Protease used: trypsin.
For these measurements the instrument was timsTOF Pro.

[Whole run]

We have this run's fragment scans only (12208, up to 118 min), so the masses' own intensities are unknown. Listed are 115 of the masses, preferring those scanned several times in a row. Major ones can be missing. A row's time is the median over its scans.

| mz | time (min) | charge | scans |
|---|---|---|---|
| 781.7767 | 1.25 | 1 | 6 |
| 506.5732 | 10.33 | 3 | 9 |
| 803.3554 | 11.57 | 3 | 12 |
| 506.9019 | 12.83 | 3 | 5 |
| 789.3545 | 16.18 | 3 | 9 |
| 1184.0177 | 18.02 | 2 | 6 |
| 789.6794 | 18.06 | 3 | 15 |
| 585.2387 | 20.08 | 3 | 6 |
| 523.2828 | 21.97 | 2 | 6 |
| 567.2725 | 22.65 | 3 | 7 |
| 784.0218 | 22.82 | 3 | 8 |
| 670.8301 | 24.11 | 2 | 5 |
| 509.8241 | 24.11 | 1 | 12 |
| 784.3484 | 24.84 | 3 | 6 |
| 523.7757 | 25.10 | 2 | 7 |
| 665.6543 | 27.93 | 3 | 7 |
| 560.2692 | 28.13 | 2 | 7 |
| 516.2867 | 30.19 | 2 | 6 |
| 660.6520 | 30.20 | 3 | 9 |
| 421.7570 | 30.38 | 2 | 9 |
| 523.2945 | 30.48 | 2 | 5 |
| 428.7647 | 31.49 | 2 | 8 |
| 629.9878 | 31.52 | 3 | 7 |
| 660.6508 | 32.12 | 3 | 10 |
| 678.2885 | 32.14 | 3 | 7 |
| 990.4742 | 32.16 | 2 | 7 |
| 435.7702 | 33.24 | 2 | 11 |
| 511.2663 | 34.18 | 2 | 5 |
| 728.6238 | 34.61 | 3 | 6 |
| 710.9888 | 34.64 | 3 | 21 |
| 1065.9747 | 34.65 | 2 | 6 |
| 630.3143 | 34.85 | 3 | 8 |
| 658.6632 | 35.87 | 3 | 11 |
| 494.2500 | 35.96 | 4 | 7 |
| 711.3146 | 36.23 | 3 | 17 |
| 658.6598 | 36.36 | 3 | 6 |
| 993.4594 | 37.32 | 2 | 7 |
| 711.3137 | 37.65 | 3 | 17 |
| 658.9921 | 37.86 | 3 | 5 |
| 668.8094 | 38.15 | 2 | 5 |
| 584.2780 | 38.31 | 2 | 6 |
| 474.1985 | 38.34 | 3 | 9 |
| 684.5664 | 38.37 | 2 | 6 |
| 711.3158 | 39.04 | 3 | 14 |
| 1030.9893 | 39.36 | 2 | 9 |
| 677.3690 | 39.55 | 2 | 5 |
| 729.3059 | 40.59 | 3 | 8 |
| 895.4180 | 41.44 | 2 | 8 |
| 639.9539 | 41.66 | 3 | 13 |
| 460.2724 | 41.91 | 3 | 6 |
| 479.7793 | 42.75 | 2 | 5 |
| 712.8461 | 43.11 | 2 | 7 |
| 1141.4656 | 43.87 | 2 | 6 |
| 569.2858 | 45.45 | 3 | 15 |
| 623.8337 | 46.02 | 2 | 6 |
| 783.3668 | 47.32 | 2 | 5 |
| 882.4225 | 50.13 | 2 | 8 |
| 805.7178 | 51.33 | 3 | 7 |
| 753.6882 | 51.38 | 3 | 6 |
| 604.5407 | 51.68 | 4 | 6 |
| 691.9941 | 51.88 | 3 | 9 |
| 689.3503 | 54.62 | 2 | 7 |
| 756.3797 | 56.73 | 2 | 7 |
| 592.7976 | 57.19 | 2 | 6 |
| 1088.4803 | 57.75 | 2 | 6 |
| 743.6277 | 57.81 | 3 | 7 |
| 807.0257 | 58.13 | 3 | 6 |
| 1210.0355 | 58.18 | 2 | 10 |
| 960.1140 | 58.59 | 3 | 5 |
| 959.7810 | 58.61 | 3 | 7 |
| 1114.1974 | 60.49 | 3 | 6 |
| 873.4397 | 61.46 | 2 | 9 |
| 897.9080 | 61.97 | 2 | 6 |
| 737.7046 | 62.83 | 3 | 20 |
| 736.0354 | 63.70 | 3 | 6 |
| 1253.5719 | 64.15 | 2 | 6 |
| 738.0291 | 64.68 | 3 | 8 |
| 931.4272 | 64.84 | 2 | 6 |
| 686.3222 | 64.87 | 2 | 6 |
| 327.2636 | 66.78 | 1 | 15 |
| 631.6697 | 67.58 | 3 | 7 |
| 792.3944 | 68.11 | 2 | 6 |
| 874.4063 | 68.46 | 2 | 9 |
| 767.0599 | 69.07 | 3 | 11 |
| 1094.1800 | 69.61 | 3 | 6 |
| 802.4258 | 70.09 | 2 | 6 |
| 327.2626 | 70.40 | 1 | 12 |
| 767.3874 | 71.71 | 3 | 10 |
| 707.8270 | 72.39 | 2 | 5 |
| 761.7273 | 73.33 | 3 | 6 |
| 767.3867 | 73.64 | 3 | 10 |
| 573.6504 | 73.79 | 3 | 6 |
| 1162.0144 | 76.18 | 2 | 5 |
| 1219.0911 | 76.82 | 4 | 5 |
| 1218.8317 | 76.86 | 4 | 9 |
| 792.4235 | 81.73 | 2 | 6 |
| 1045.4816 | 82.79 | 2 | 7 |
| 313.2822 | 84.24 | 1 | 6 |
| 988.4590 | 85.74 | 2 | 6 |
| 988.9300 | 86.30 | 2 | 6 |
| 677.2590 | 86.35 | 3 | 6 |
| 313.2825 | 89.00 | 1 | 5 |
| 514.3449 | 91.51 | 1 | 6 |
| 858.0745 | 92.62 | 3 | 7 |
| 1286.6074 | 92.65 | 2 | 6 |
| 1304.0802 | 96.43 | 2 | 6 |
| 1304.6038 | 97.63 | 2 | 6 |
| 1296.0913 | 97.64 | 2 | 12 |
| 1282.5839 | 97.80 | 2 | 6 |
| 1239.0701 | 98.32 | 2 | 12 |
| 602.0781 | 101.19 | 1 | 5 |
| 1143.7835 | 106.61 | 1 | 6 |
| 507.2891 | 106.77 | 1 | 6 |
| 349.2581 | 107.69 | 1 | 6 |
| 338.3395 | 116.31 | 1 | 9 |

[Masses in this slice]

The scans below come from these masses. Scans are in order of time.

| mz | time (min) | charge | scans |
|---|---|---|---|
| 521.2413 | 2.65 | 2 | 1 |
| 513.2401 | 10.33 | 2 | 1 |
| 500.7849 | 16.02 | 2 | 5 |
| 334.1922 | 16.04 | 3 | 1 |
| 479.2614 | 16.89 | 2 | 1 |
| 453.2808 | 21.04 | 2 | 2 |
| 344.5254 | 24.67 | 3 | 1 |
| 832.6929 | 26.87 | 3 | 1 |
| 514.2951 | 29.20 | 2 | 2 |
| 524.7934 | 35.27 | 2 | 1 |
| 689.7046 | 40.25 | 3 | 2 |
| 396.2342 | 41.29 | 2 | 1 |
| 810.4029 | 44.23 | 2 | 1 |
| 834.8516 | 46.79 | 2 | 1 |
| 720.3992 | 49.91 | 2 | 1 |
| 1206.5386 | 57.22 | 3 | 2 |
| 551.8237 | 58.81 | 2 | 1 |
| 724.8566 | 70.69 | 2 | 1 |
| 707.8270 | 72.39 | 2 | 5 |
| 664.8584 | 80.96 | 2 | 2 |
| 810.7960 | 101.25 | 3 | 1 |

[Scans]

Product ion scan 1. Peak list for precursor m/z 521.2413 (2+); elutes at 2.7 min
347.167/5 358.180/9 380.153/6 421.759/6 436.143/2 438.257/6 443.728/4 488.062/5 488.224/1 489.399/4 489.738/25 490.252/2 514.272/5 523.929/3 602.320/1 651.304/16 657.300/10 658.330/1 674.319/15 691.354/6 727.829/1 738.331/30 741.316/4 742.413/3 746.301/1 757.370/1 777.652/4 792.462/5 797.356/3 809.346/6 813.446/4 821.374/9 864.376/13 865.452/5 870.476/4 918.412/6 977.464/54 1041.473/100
Fragment matches: 651.304 = y5; 738.331 = b6; 821.374 = y7-64; 1041.473 = parent
Putative peptide: RM(ox)SAFEER
Assignment confidence: probable
Other possibilities: nothing close

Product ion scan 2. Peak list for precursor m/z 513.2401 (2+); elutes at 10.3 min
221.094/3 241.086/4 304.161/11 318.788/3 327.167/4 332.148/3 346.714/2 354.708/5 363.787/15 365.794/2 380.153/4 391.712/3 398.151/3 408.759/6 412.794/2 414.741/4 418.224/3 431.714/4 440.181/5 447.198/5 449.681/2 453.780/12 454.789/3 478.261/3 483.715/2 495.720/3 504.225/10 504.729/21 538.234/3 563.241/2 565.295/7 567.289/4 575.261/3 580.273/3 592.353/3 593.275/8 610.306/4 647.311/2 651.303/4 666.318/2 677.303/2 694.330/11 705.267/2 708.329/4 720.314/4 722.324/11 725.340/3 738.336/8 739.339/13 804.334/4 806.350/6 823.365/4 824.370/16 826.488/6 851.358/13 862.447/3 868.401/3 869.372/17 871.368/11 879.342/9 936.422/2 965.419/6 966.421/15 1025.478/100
Fragment matches: 304.161 = y2; 580.273 = y4; 651.303 = y5; 738.336 = y6; 869.372 = y7; 593.275 = b5; 722.324 = b6; 851.358 = b7; 563.241 = y4-17; 720.314 = y6-18; 575.261 = b5-18; 694.330 = a6; 823.365 = a7; 504.729 = parent-17^2; 1025.478 = parent
Putative peptide: RMSAFEER
Assignment confidence: confident
Other possibilities: nothing close

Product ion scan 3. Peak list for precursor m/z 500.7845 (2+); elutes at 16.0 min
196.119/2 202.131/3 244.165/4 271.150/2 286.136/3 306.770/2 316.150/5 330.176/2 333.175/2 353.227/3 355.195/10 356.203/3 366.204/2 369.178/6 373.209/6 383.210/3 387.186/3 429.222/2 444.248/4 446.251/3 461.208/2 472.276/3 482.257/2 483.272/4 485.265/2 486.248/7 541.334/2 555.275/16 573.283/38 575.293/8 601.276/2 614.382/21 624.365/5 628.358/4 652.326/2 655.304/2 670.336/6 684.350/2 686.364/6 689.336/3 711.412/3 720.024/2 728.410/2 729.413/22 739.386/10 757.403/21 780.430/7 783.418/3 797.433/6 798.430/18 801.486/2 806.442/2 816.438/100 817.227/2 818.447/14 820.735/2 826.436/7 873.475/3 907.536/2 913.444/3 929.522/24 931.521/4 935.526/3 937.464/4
Fragment matches: 244.165 = y2; 373.209 = y3; 614.382 = y5; 729.413 = y6; 816.438 = y7; 929.522 = y8; 387.186 = b4; 628.358 = b6; 757.403 = b7; 355.195 = y3-18; 711.412 = y6-18; 356.203 = y6-18^2; 798.430 = y7-18; 369.178 = b4-18; 482.257 = b5-18; 739.386 = b7-18; 316.150 = internal LSD
Putative peptide: ALSDIKEPK
Assignment confidence: confident
Other possibilities: nothing close

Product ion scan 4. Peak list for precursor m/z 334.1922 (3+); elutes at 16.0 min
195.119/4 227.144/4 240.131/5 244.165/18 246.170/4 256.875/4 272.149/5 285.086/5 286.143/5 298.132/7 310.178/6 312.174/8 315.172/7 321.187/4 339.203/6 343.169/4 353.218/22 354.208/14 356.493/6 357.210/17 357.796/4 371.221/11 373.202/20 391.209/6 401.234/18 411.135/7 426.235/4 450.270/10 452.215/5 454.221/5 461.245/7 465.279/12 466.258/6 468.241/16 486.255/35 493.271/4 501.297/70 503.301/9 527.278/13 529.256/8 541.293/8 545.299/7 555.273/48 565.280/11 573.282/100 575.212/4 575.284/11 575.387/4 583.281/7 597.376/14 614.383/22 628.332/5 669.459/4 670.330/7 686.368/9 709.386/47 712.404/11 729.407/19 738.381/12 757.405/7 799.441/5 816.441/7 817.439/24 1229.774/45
Same neutral mass as scan 3, at another charge and at about the same time. Recurring here: scan 3's b7, y2, y3, y5, y6 and y7.
Fragment matches: 244.165 = y2; 373.202 = y3; 501.297 = y4; 614.383 = y5; 729.407 = y6; 816.441 = y7; 757.405 = b7
Putative peptide: ALSDIKEPK
Assignment confidence: confident
Other possibilities: nothing close

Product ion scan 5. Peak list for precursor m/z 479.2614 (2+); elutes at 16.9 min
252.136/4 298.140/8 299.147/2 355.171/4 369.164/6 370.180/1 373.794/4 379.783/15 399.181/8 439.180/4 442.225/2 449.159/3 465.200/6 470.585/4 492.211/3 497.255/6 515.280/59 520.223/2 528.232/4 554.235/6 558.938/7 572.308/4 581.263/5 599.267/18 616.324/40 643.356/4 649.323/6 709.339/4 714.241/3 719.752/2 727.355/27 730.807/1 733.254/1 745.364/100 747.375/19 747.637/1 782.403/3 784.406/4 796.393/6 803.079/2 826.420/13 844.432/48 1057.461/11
Fragment matches: 515.280 = y5; 616.324 = y6; 745.364 = y7; 844.432 = y8; 727.355 = y7-18; 826.420 = y8-18; 298.140 = internal PEA
Putative peptide: LVETPEAAK
Assignment confidence: confident
Other possibilities: nothing close

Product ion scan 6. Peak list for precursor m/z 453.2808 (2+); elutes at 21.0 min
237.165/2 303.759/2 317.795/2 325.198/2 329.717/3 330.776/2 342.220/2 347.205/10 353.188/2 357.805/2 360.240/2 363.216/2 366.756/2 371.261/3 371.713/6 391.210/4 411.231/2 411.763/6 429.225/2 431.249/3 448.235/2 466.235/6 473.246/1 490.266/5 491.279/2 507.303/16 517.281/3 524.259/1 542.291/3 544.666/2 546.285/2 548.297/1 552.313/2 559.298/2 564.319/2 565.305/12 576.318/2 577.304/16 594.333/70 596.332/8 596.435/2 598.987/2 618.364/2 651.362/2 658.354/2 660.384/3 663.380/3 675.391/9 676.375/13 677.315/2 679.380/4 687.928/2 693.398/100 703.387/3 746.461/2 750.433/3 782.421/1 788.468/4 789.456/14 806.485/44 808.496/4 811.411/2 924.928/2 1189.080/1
Fragment matches: 507.303 = y4; 594.333 = y5; 693.398 = y6; 347.205 = y6^2; 806.485 = y7; 576.318 = y5-18; 577.304 = y5-17; 675.391 = y6-18; 676.375 = y6-17; 788.468 = y7-18; 789.456 = y7-17; 371.713 = b7-17^2; 391.210 = internal SFR
Putative peptide: VLVSFRGK
Assignment confidence: confident
Other possibilities: nothing close

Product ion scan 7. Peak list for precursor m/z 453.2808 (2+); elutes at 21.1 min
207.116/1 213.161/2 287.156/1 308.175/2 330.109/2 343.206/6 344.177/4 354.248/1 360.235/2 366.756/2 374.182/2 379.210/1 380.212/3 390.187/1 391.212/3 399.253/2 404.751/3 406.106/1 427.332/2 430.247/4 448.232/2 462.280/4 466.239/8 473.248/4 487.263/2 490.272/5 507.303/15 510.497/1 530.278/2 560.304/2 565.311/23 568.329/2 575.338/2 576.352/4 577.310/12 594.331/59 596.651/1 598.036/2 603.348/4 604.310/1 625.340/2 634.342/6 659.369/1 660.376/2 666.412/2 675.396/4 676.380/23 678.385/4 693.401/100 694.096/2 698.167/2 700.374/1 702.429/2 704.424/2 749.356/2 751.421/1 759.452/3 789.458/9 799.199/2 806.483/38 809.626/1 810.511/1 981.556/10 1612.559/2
The same precursor as scan 6 and at about the same time. The peaks in common include scan 6's y4, y5, y6 and y7.
Fragment matches: 360.235 = y3; 507.303 = y4; 594.331 = y5; 693.401 = y6; 806.483 = y7; 213.161 = b2; 399.253 = b4; 702.429 = b6; 759.452 = b7; 343.206 = y3-17; 490.272 = y4-17; 577.310 = y5-17; 675.396 = y6-18; 676.380 = y6-17; 789.458 = y7-17; 448.232 = internal SFRG
Putative peptide: VLVSFRGK
Assignment confidence: confident
Other possibilities: nothing close

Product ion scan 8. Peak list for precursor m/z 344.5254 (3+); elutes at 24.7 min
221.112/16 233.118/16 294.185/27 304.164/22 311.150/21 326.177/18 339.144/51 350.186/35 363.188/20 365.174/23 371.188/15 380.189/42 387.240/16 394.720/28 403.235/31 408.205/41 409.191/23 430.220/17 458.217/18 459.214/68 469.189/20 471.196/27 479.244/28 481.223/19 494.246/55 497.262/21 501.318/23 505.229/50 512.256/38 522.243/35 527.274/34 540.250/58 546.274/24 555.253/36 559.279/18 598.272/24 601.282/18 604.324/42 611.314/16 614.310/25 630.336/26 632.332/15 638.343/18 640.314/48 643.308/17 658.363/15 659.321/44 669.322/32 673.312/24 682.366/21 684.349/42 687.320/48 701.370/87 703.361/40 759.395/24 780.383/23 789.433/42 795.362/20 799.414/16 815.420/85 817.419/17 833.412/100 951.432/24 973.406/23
Fragment matches: -
Putative peptide: not identified

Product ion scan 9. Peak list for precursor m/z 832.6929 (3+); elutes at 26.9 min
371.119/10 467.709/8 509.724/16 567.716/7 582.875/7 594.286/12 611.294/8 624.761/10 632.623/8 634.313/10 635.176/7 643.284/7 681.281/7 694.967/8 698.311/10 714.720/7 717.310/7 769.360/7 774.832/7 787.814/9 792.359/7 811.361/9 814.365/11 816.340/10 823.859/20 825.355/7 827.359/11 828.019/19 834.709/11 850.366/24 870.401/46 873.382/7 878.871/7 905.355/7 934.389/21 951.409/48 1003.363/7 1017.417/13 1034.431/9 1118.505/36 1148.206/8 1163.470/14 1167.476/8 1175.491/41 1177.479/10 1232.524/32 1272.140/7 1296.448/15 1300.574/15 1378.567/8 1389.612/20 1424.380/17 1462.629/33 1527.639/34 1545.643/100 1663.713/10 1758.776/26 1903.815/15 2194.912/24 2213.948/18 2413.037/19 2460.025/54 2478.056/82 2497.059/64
Fragment matches: 698.311 = y6; 769.360 = y7; 870.401 = y8; 1017.417 = y9; 1118.505 = y10; 1175.491 = y11; 1545.643 = y15; 823.859 = y16^2; 850.366 = b7; 951.409 = b8; 1163.470 = b10; 1378.567 = b13; 681.281 = y6-17; 1527.639 = y15-18; 878.871 = y17-18^2; 2213.948 = y21-18; 934.389 = b8-17; 1232.524 = b11-18; 1462.629 = b14-17; 1663.713 = b16-64; 811.361 = parent-64^3
Putative peptide: TYNTNQQTPDSAGTM(ox)TAM(diox)MTGVK
Assignment confidence: unlikely
Other possibilities: TYNTNQQTPDSAGTM(ox)TAMM(diox)TGVK - unlikely
The peaks do not settle the modification site.

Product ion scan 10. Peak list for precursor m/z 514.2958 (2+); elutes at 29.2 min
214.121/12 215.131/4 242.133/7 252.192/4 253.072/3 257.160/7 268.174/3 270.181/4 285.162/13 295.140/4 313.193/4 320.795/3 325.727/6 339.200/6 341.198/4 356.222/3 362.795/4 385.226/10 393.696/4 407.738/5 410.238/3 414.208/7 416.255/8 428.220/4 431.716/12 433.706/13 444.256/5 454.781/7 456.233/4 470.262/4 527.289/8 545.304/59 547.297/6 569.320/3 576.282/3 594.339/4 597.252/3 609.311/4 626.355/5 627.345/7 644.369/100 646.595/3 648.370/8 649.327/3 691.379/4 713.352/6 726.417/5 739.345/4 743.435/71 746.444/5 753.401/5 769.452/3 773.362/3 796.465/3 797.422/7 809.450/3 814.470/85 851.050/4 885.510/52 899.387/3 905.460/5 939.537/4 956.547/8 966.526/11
Fragment matches: 416.255 = y3; 545.304 = y4; 644.369 = y5; 743.435 = y6; 814.470 = y7; 407.738 = y7^2; 885.510 = y8; 956.547 = y9; 214.121 = b3; 527.289 = y4-18; 626.355 = y5-18; 627.345 = y5-17; 726.417 = y6-17; 796.465 = y7-18; 939.537 = y9-17; 470.262 = y9-17^2; 270.181 = internal AVV
Putative peptide: AAAAVVEQIR
Assignment confidence: confident
Other possibilities: nothing close

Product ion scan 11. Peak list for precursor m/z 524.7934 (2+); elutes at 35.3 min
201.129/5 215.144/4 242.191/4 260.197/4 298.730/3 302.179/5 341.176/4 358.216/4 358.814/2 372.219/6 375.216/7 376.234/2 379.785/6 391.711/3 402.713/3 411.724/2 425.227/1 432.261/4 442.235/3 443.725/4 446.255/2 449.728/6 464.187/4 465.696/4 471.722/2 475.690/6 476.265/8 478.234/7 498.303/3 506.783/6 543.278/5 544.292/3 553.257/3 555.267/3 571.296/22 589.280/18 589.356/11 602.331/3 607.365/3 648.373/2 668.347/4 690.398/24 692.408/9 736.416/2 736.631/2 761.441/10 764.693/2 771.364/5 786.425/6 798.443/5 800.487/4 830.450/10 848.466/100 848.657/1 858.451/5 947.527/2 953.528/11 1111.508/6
Fragment matches: 260.197 = y2; 375.216 = y3; 476.265 = y4; 589.356 = y5; 690.398 = y6; 761.441 = y7; 848.466 = y8; 947.527 = y9; 372.219 = y7-18^2; 830.450 = y8-18; 341.176 = b4-18; 442.235 = b5-18
Putative peptide: TVSATLTDIK
Assignment confidence: confident
Other possibilities: nothing close

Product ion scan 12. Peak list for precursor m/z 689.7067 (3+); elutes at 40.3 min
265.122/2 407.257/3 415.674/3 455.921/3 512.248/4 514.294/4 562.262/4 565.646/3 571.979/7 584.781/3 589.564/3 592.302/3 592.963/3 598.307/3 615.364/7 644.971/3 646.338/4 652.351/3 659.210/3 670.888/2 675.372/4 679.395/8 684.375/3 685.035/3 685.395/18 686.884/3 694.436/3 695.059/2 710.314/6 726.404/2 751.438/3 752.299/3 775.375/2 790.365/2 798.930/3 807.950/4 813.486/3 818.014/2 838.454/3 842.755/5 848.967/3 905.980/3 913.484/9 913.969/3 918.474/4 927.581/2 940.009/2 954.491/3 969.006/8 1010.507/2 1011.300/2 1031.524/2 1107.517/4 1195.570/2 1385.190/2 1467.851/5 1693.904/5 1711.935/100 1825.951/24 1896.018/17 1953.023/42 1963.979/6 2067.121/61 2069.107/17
Fragment matches: 685.395 = y6; 813.486 = y7; 407.257 = y7^2; 615.364 = y11^2; 679.395 = y12^2; 807.950 = y14^2; 1711.935 = y15; 1825.951 = y16; 913.484 = y16^2; 670.888 = y12-17^2; 1467.851 = y13-18; 798.930 = y14-18^2; 1693.904 = y15-18; 940.009 = y17-18^2; 969.006 = y18-17^2; 2067.121 = parent
Putative peptide: IGANPEQQTTTLKPNSVIR
Assignment confidence: probable
Other possibilities: nothing close

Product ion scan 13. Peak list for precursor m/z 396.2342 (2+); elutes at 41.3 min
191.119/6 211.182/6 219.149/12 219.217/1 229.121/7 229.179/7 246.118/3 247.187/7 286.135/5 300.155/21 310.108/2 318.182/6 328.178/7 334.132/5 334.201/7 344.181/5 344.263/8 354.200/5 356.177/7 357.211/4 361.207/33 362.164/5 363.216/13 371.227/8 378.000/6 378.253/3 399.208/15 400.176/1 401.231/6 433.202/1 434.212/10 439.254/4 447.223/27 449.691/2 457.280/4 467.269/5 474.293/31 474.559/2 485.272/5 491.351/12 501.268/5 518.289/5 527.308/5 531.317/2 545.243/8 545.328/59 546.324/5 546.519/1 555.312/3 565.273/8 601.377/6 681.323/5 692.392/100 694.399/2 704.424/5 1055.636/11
Fragment matches: 361.207 = y3; 474.293 = y4; 545.328 = y5; 692.392 = y6; 318.182 = b3; 344.181 = y3-17; 219.149 = a2; 300.155 = internal AID; 447.223 = internal FAID
Putative peptide: VFAIDVK
Assignment confidence: probable
Other possibilities: nothing close

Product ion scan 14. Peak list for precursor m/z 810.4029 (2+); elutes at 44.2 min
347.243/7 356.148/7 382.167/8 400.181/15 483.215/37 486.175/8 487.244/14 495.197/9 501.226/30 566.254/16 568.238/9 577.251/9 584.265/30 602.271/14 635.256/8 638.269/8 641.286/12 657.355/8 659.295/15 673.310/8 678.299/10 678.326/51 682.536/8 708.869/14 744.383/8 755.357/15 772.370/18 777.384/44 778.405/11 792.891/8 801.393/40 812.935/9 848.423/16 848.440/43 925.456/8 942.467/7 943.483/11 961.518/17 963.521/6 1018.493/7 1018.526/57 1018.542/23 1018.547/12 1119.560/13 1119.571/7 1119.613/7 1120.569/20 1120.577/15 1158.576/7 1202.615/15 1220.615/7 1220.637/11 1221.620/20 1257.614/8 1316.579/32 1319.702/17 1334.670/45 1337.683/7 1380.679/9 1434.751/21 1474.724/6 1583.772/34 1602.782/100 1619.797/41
Fragment matches: 678.326 = y6; 777.384 = y7; 848.440 = y8; 961.518 = y9; 1018.542 = y10; 1119.571 = y11; 1220.637 = y12; 1334.670 = y13; 400.181 = b4; 501.226 = b5; 602.271 = b6; 659.295 = b7; 772.370 = b8; 942.467 = b10; 1158.576 = b12; 1202.615 = y12-18; 708.869 = y14-17^2; 382.167 = b4-18; 483.215 = b5-18; 584.265 = b6-18; 641.286 = b7-18; 755.357 = b8-17; 925.456 = b10-17; 744.383 = a8; 801.393 = parent-18^2; 1619.797 = parent
Putative peptide: ADVNTTGLAVTDDTVK
Assignment confidence: confident
Other possibilities: nothing close

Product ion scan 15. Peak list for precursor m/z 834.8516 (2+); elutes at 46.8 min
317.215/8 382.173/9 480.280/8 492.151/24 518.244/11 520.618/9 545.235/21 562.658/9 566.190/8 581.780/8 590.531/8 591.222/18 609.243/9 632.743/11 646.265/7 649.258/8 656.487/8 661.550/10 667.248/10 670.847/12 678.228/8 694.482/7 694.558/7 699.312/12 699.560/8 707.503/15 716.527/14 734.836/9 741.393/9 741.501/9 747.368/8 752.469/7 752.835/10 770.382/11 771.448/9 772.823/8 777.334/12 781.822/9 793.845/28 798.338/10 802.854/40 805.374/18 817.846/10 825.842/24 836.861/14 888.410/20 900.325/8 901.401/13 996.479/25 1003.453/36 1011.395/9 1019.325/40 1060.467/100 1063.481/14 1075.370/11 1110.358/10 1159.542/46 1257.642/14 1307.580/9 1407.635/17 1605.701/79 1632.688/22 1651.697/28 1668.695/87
Fragment matches: 317.215 = y3; 480.280 = y4; 741.393 = y6; 1003.453 = y8; 1060.467 = y9; 1159.542 = y10; 609.243 = b6; 1075.370 = b10; 996.479 = y9-64; 492.151 = b5-18; 591.222 = b6-18; 802.854 = parent-64^2; 825.842 = parent-18^2; 1668.695 = parent
Putative peptide: GGMTM(diox)VGDM(ox)FNYGLK
Assignment confidence: likely
Other possibilities: GGM(diox)TMVGDM(ox)FNYGLK - unlikely
The peaks do not settle the modification site.

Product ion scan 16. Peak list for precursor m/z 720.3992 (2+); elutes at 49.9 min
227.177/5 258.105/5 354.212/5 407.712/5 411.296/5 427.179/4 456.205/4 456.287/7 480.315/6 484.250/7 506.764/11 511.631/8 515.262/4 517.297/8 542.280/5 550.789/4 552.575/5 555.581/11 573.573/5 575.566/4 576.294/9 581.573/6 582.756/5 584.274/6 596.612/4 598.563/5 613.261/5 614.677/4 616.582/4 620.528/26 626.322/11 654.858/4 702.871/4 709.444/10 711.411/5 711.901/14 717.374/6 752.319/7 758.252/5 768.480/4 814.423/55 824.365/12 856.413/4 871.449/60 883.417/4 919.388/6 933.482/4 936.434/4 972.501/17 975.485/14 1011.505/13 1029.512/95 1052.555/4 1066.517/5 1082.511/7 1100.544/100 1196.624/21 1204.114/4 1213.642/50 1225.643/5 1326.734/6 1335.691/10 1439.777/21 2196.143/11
Fragment matches: 517.297 = y4; 717.374 = y6; 814.423 = y7; 407.712 = y7^2; 871.449 = y8; 972.501 = y9; 1029.512 = y10; 515.262 = y10^2; 1100.544 = y11; 550.789 = y11^2; 1213.642 = y12; 1326.734 = y13; 227.177 = b2; 411.296 = b4; 1052.555 = b11; 1011.505 = y10-18; 542.280 = y11-17^2; 1196.624 = y12-17; 654.858 = y13-18^2; 711.411 = parent-18^2; 711.901 = parent-17^2; 258.105 = internal EQ; 427.179 = internal PAEE
Putative peptide: LIIAGTGPAEEQLK
Assignment confidence: confident
Other possibilities: nothing close

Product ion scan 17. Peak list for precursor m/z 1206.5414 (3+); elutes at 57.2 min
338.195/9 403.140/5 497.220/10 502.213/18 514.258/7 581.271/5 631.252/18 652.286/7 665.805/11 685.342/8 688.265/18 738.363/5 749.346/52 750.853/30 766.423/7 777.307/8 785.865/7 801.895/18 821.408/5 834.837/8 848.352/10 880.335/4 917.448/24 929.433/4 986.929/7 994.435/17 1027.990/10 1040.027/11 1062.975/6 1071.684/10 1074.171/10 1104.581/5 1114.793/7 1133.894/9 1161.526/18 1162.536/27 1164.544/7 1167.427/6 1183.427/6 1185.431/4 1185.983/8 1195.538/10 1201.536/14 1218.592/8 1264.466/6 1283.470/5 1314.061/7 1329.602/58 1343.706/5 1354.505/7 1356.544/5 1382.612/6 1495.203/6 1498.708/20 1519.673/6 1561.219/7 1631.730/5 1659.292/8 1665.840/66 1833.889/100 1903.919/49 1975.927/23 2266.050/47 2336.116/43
Fragment matches: 581.271 = y5; 652.286 = y6; 749.346 = y7; 497.220 = y9^2; 1161.526 = y11; 1329.602 = y13; 1833.889 = y19; 917.448 = y19^2; 1975.927 = y21; 2336.116 = y25; 403.140 = b4; 502.213 = b5; 631.252 = b6; 688.265 = b7; 1183.427 = b11; 929.433 = y9-64; 1382.612 = y14-18; 1264.466 = b12-18
Putative peptide: DDATVEGC(cam)DGYVASTTAAPAPAPAPAPAPM(ox)PAAM(ox)TDK
Assignment confidence: probable
Other possibilities: nothing close

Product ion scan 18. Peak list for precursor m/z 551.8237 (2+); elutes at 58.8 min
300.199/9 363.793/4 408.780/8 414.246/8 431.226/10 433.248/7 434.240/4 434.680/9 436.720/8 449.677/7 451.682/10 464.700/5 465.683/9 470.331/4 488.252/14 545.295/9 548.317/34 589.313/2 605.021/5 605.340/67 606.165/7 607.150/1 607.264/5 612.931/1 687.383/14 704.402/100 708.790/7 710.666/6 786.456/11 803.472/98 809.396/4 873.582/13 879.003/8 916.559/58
Fragment matches: 548.317 = y4; 605.340 = y5; 704.402 = y6; 803.472 = y7; 916.559 = y8; 434.240 = y3-17; 687.383 = y6-17; 786.456 = y7-17; 431.226 = internal GPYL
Putative peptide: SVIVVGPYLR
Assignment confidence: probable
Other possibilities: nothing close

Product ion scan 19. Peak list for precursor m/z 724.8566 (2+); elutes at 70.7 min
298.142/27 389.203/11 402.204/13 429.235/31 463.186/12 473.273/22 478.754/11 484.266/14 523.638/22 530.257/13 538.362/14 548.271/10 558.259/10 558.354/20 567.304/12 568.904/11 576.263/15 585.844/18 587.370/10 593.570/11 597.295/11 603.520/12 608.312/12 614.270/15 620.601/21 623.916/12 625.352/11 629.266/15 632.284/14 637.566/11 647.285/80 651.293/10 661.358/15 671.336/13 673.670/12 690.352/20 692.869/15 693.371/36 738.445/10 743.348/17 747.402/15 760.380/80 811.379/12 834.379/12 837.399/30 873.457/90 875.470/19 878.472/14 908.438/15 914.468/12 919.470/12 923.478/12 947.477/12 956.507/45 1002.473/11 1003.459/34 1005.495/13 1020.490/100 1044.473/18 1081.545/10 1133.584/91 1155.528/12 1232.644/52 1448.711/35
Fragment matches: 647.285 = y5; 760.380 = y6; 873.457 = y7; 1020.490 = y8; 1133.584 = y9; 567.304 = y9^2; 1232.644 = y10; 429.235 = b4; 576.263 = b5; 743.348 = y6-17; 1002.473 = y8-18; 1003.459 = y8-17; 608.312 = y10-17^2; 298.142 = b3-18; 558.259 = b5-18; 625.352 = b6-64; 671.336 = b6-18; 548.271 = a5; 692.869 = parent-64^2; 1448.711 = parent; 473.273 = internal VLM(ox)L
Putative peptide: DTVLM(ox)LIEEQNK
Assignment confidence: probable
Other possibilities: nothing close

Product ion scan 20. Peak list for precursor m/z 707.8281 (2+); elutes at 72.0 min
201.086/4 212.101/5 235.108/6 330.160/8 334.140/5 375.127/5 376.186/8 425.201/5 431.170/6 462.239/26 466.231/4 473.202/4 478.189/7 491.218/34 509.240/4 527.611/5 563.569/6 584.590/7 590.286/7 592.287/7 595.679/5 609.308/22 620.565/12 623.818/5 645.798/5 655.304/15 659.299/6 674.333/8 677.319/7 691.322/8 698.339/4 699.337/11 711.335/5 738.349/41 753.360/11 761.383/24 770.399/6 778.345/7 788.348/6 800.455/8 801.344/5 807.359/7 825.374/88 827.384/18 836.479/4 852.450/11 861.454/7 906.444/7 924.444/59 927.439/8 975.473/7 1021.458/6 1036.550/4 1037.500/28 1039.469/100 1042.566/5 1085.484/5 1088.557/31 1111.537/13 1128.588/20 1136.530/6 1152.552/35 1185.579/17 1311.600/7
Fragment matches: 462.239 = y4; 609.308 = y5; 738.349 = y6; 825.374 = y7; 924.444 = y8; 1039.469 = y9; 1152.552 = y10; 376.186 = b3; 491.218 = b4; 590.286 = b5; 677.319 = b6; 592.287 = y5-17; 761.383 = y7-64; 807.359 = y7-18; 906.444 = y8-18; 975.473 = y9-64; 1021.458 = y9-18; 1088.557 = y10-64; 473.202 = b4-18; 659.299 = b6-18; 788.348 = b7-18; 235.108 = a2
Putative peptide: DFLDVSEFPM(ox)AK
Assignment confidence: confident
Other possibilities: nothing close

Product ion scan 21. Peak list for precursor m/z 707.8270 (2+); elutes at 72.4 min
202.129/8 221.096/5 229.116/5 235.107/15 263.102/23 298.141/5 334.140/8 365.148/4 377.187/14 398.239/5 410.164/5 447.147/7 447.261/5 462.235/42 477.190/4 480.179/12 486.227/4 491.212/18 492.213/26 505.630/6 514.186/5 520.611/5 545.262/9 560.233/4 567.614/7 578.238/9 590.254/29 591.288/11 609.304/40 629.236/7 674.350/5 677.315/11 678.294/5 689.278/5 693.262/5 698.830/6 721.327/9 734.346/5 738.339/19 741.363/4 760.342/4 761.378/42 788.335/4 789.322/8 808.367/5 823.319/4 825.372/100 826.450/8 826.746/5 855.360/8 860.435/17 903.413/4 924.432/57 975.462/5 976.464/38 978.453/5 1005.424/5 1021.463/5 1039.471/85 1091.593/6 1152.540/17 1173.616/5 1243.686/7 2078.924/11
Same precursor as scan 20 and at about the same time. Recurring here: that scan's b6, y4, y5, y6, y7, y8, y9 and y10.
Fragment matches: 462.235 = y4; 609.304 = y5; 738.339 = y6; 825.372 = y7; 924.432 = y8; 1039.471 = y9; 1152.540 = y10; 263.102 = b2; 491.212 = b4; 677.315 = b6; 398.239 = y4-64; 674.350 = y6-64; 721.327 = y6-17; 761.378 = y7-64; 808.367 = y7-17; 1021.463 = y9-18; 788.335 = b7-18; 235.107 = a2; 698.830 = parent-18^2; 229.116 = internal LD
Putative peptide: DFLDVSEFPM(ox)AK
Assignment confidence: confident
Other possibilities: nothing close

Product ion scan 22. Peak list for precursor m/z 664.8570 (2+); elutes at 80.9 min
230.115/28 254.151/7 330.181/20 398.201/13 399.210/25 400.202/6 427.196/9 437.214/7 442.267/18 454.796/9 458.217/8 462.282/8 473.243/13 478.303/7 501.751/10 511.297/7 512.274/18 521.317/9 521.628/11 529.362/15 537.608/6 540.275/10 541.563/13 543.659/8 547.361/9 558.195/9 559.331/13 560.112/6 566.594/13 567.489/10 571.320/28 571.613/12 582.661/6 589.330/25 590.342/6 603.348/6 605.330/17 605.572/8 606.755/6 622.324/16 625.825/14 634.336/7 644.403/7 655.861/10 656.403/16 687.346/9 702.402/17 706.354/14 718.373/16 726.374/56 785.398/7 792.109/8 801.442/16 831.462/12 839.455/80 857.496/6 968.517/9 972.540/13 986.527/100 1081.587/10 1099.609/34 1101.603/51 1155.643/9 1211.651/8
Fragment matches: 398.201 = y3; 726.374 = y6; 839.455 = y7; 986.527 = y8; 1099.609 = y9; 230.115 = b2; 603.348 = b5; 968.517 = y8-18; 605.330 = y10-18^2; 473.243 = b4-17; 1155.643 = b10-18; 655.861 = parent-18^2; 442.267 = internal LSQI
Putative peptide: TQLFLSQILEH
Assignment confidence: confident
Other possibilities: nothing close

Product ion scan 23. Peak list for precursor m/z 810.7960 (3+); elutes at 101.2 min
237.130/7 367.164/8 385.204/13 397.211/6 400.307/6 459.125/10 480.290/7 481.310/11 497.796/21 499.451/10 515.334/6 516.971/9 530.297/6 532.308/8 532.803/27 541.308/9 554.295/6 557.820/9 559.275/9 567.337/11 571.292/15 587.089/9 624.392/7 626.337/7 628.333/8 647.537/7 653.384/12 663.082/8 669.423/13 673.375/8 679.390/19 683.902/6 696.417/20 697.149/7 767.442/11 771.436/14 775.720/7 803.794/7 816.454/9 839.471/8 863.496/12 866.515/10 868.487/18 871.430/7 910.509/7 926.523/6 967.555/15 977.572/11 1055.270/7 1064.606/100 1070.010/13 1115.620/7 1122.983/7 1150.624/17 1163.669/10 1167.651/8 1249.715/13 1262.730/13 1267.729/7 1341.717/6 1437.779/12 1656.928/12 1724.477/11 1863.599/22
Fragment matches: 767.442 = y6; 868.487 = y7; 967.555 = y8; 1064.606 = y9; 532.803 = y9^2; 1163.669 = y10; 1262.730 = y11; 1267.729 = b13; 863.496 = b9-18; 977.572 = b10-17; 1150.624 = b12-18; 1249.715 = b13-18; 385.204 = internal PSIS
Putative peptide: LQTLAGLPSISSVVPVTFNLVFK
Assignment confidence: probable
Other possibilities: nothing close

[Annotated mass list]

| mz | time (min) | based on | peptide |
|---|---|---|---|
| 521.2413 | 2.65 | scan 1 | RM(ox)SAFEER |
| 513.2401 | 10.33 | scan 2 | RMSAFEER |
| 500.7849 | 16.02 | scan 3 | ALSDIKEPK |
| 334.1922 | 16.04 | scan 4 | ALSDIKEPK |
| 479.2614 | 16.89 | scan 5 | LVETPEAAK |
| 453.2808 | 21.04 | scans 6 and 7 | VLVSFRGK |
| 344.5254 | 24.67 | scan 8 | unassigned |
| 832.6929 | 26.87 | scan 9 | TYNTNQQTPDSAGTM(ox)TAM(diox)MTGVK (only a guess) |
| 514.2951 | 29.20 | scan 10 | AAAAVVEQIR |
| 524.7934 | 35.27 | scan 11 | TVSATLTDIK |
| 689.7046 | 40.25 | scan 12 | IGANPEQQTTTLKPNSVIR |
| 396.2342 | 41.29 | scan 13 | VFAIDVK |
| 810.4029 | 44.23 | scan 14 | ADVNTTGLAVTDDTVK |
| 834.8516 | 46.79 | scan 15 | GGMTM(diox)VGDM(ox)FNYGLK (site uncertain) |
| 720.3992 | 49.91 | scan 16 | LIIAGTGPAEEQLK |
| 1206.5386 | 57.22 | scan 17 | DDATVEGC(cam)DGYVASTTAAPAPAPAPAPAPM(ox)PAAM(ox)TDK |
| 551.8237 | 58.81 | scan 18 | SVIVVGPYLR |
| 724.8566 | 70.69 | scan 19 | DTVLM(ox)LIEEQNK |
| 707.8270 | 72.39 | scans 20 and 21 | DFLDVSEFPM(ox)AK |
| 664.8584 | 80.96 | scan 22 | TQLFLSQILEH |
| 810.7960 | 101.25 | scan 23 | LQTLAGLPSISSVVPVTFNLVFK |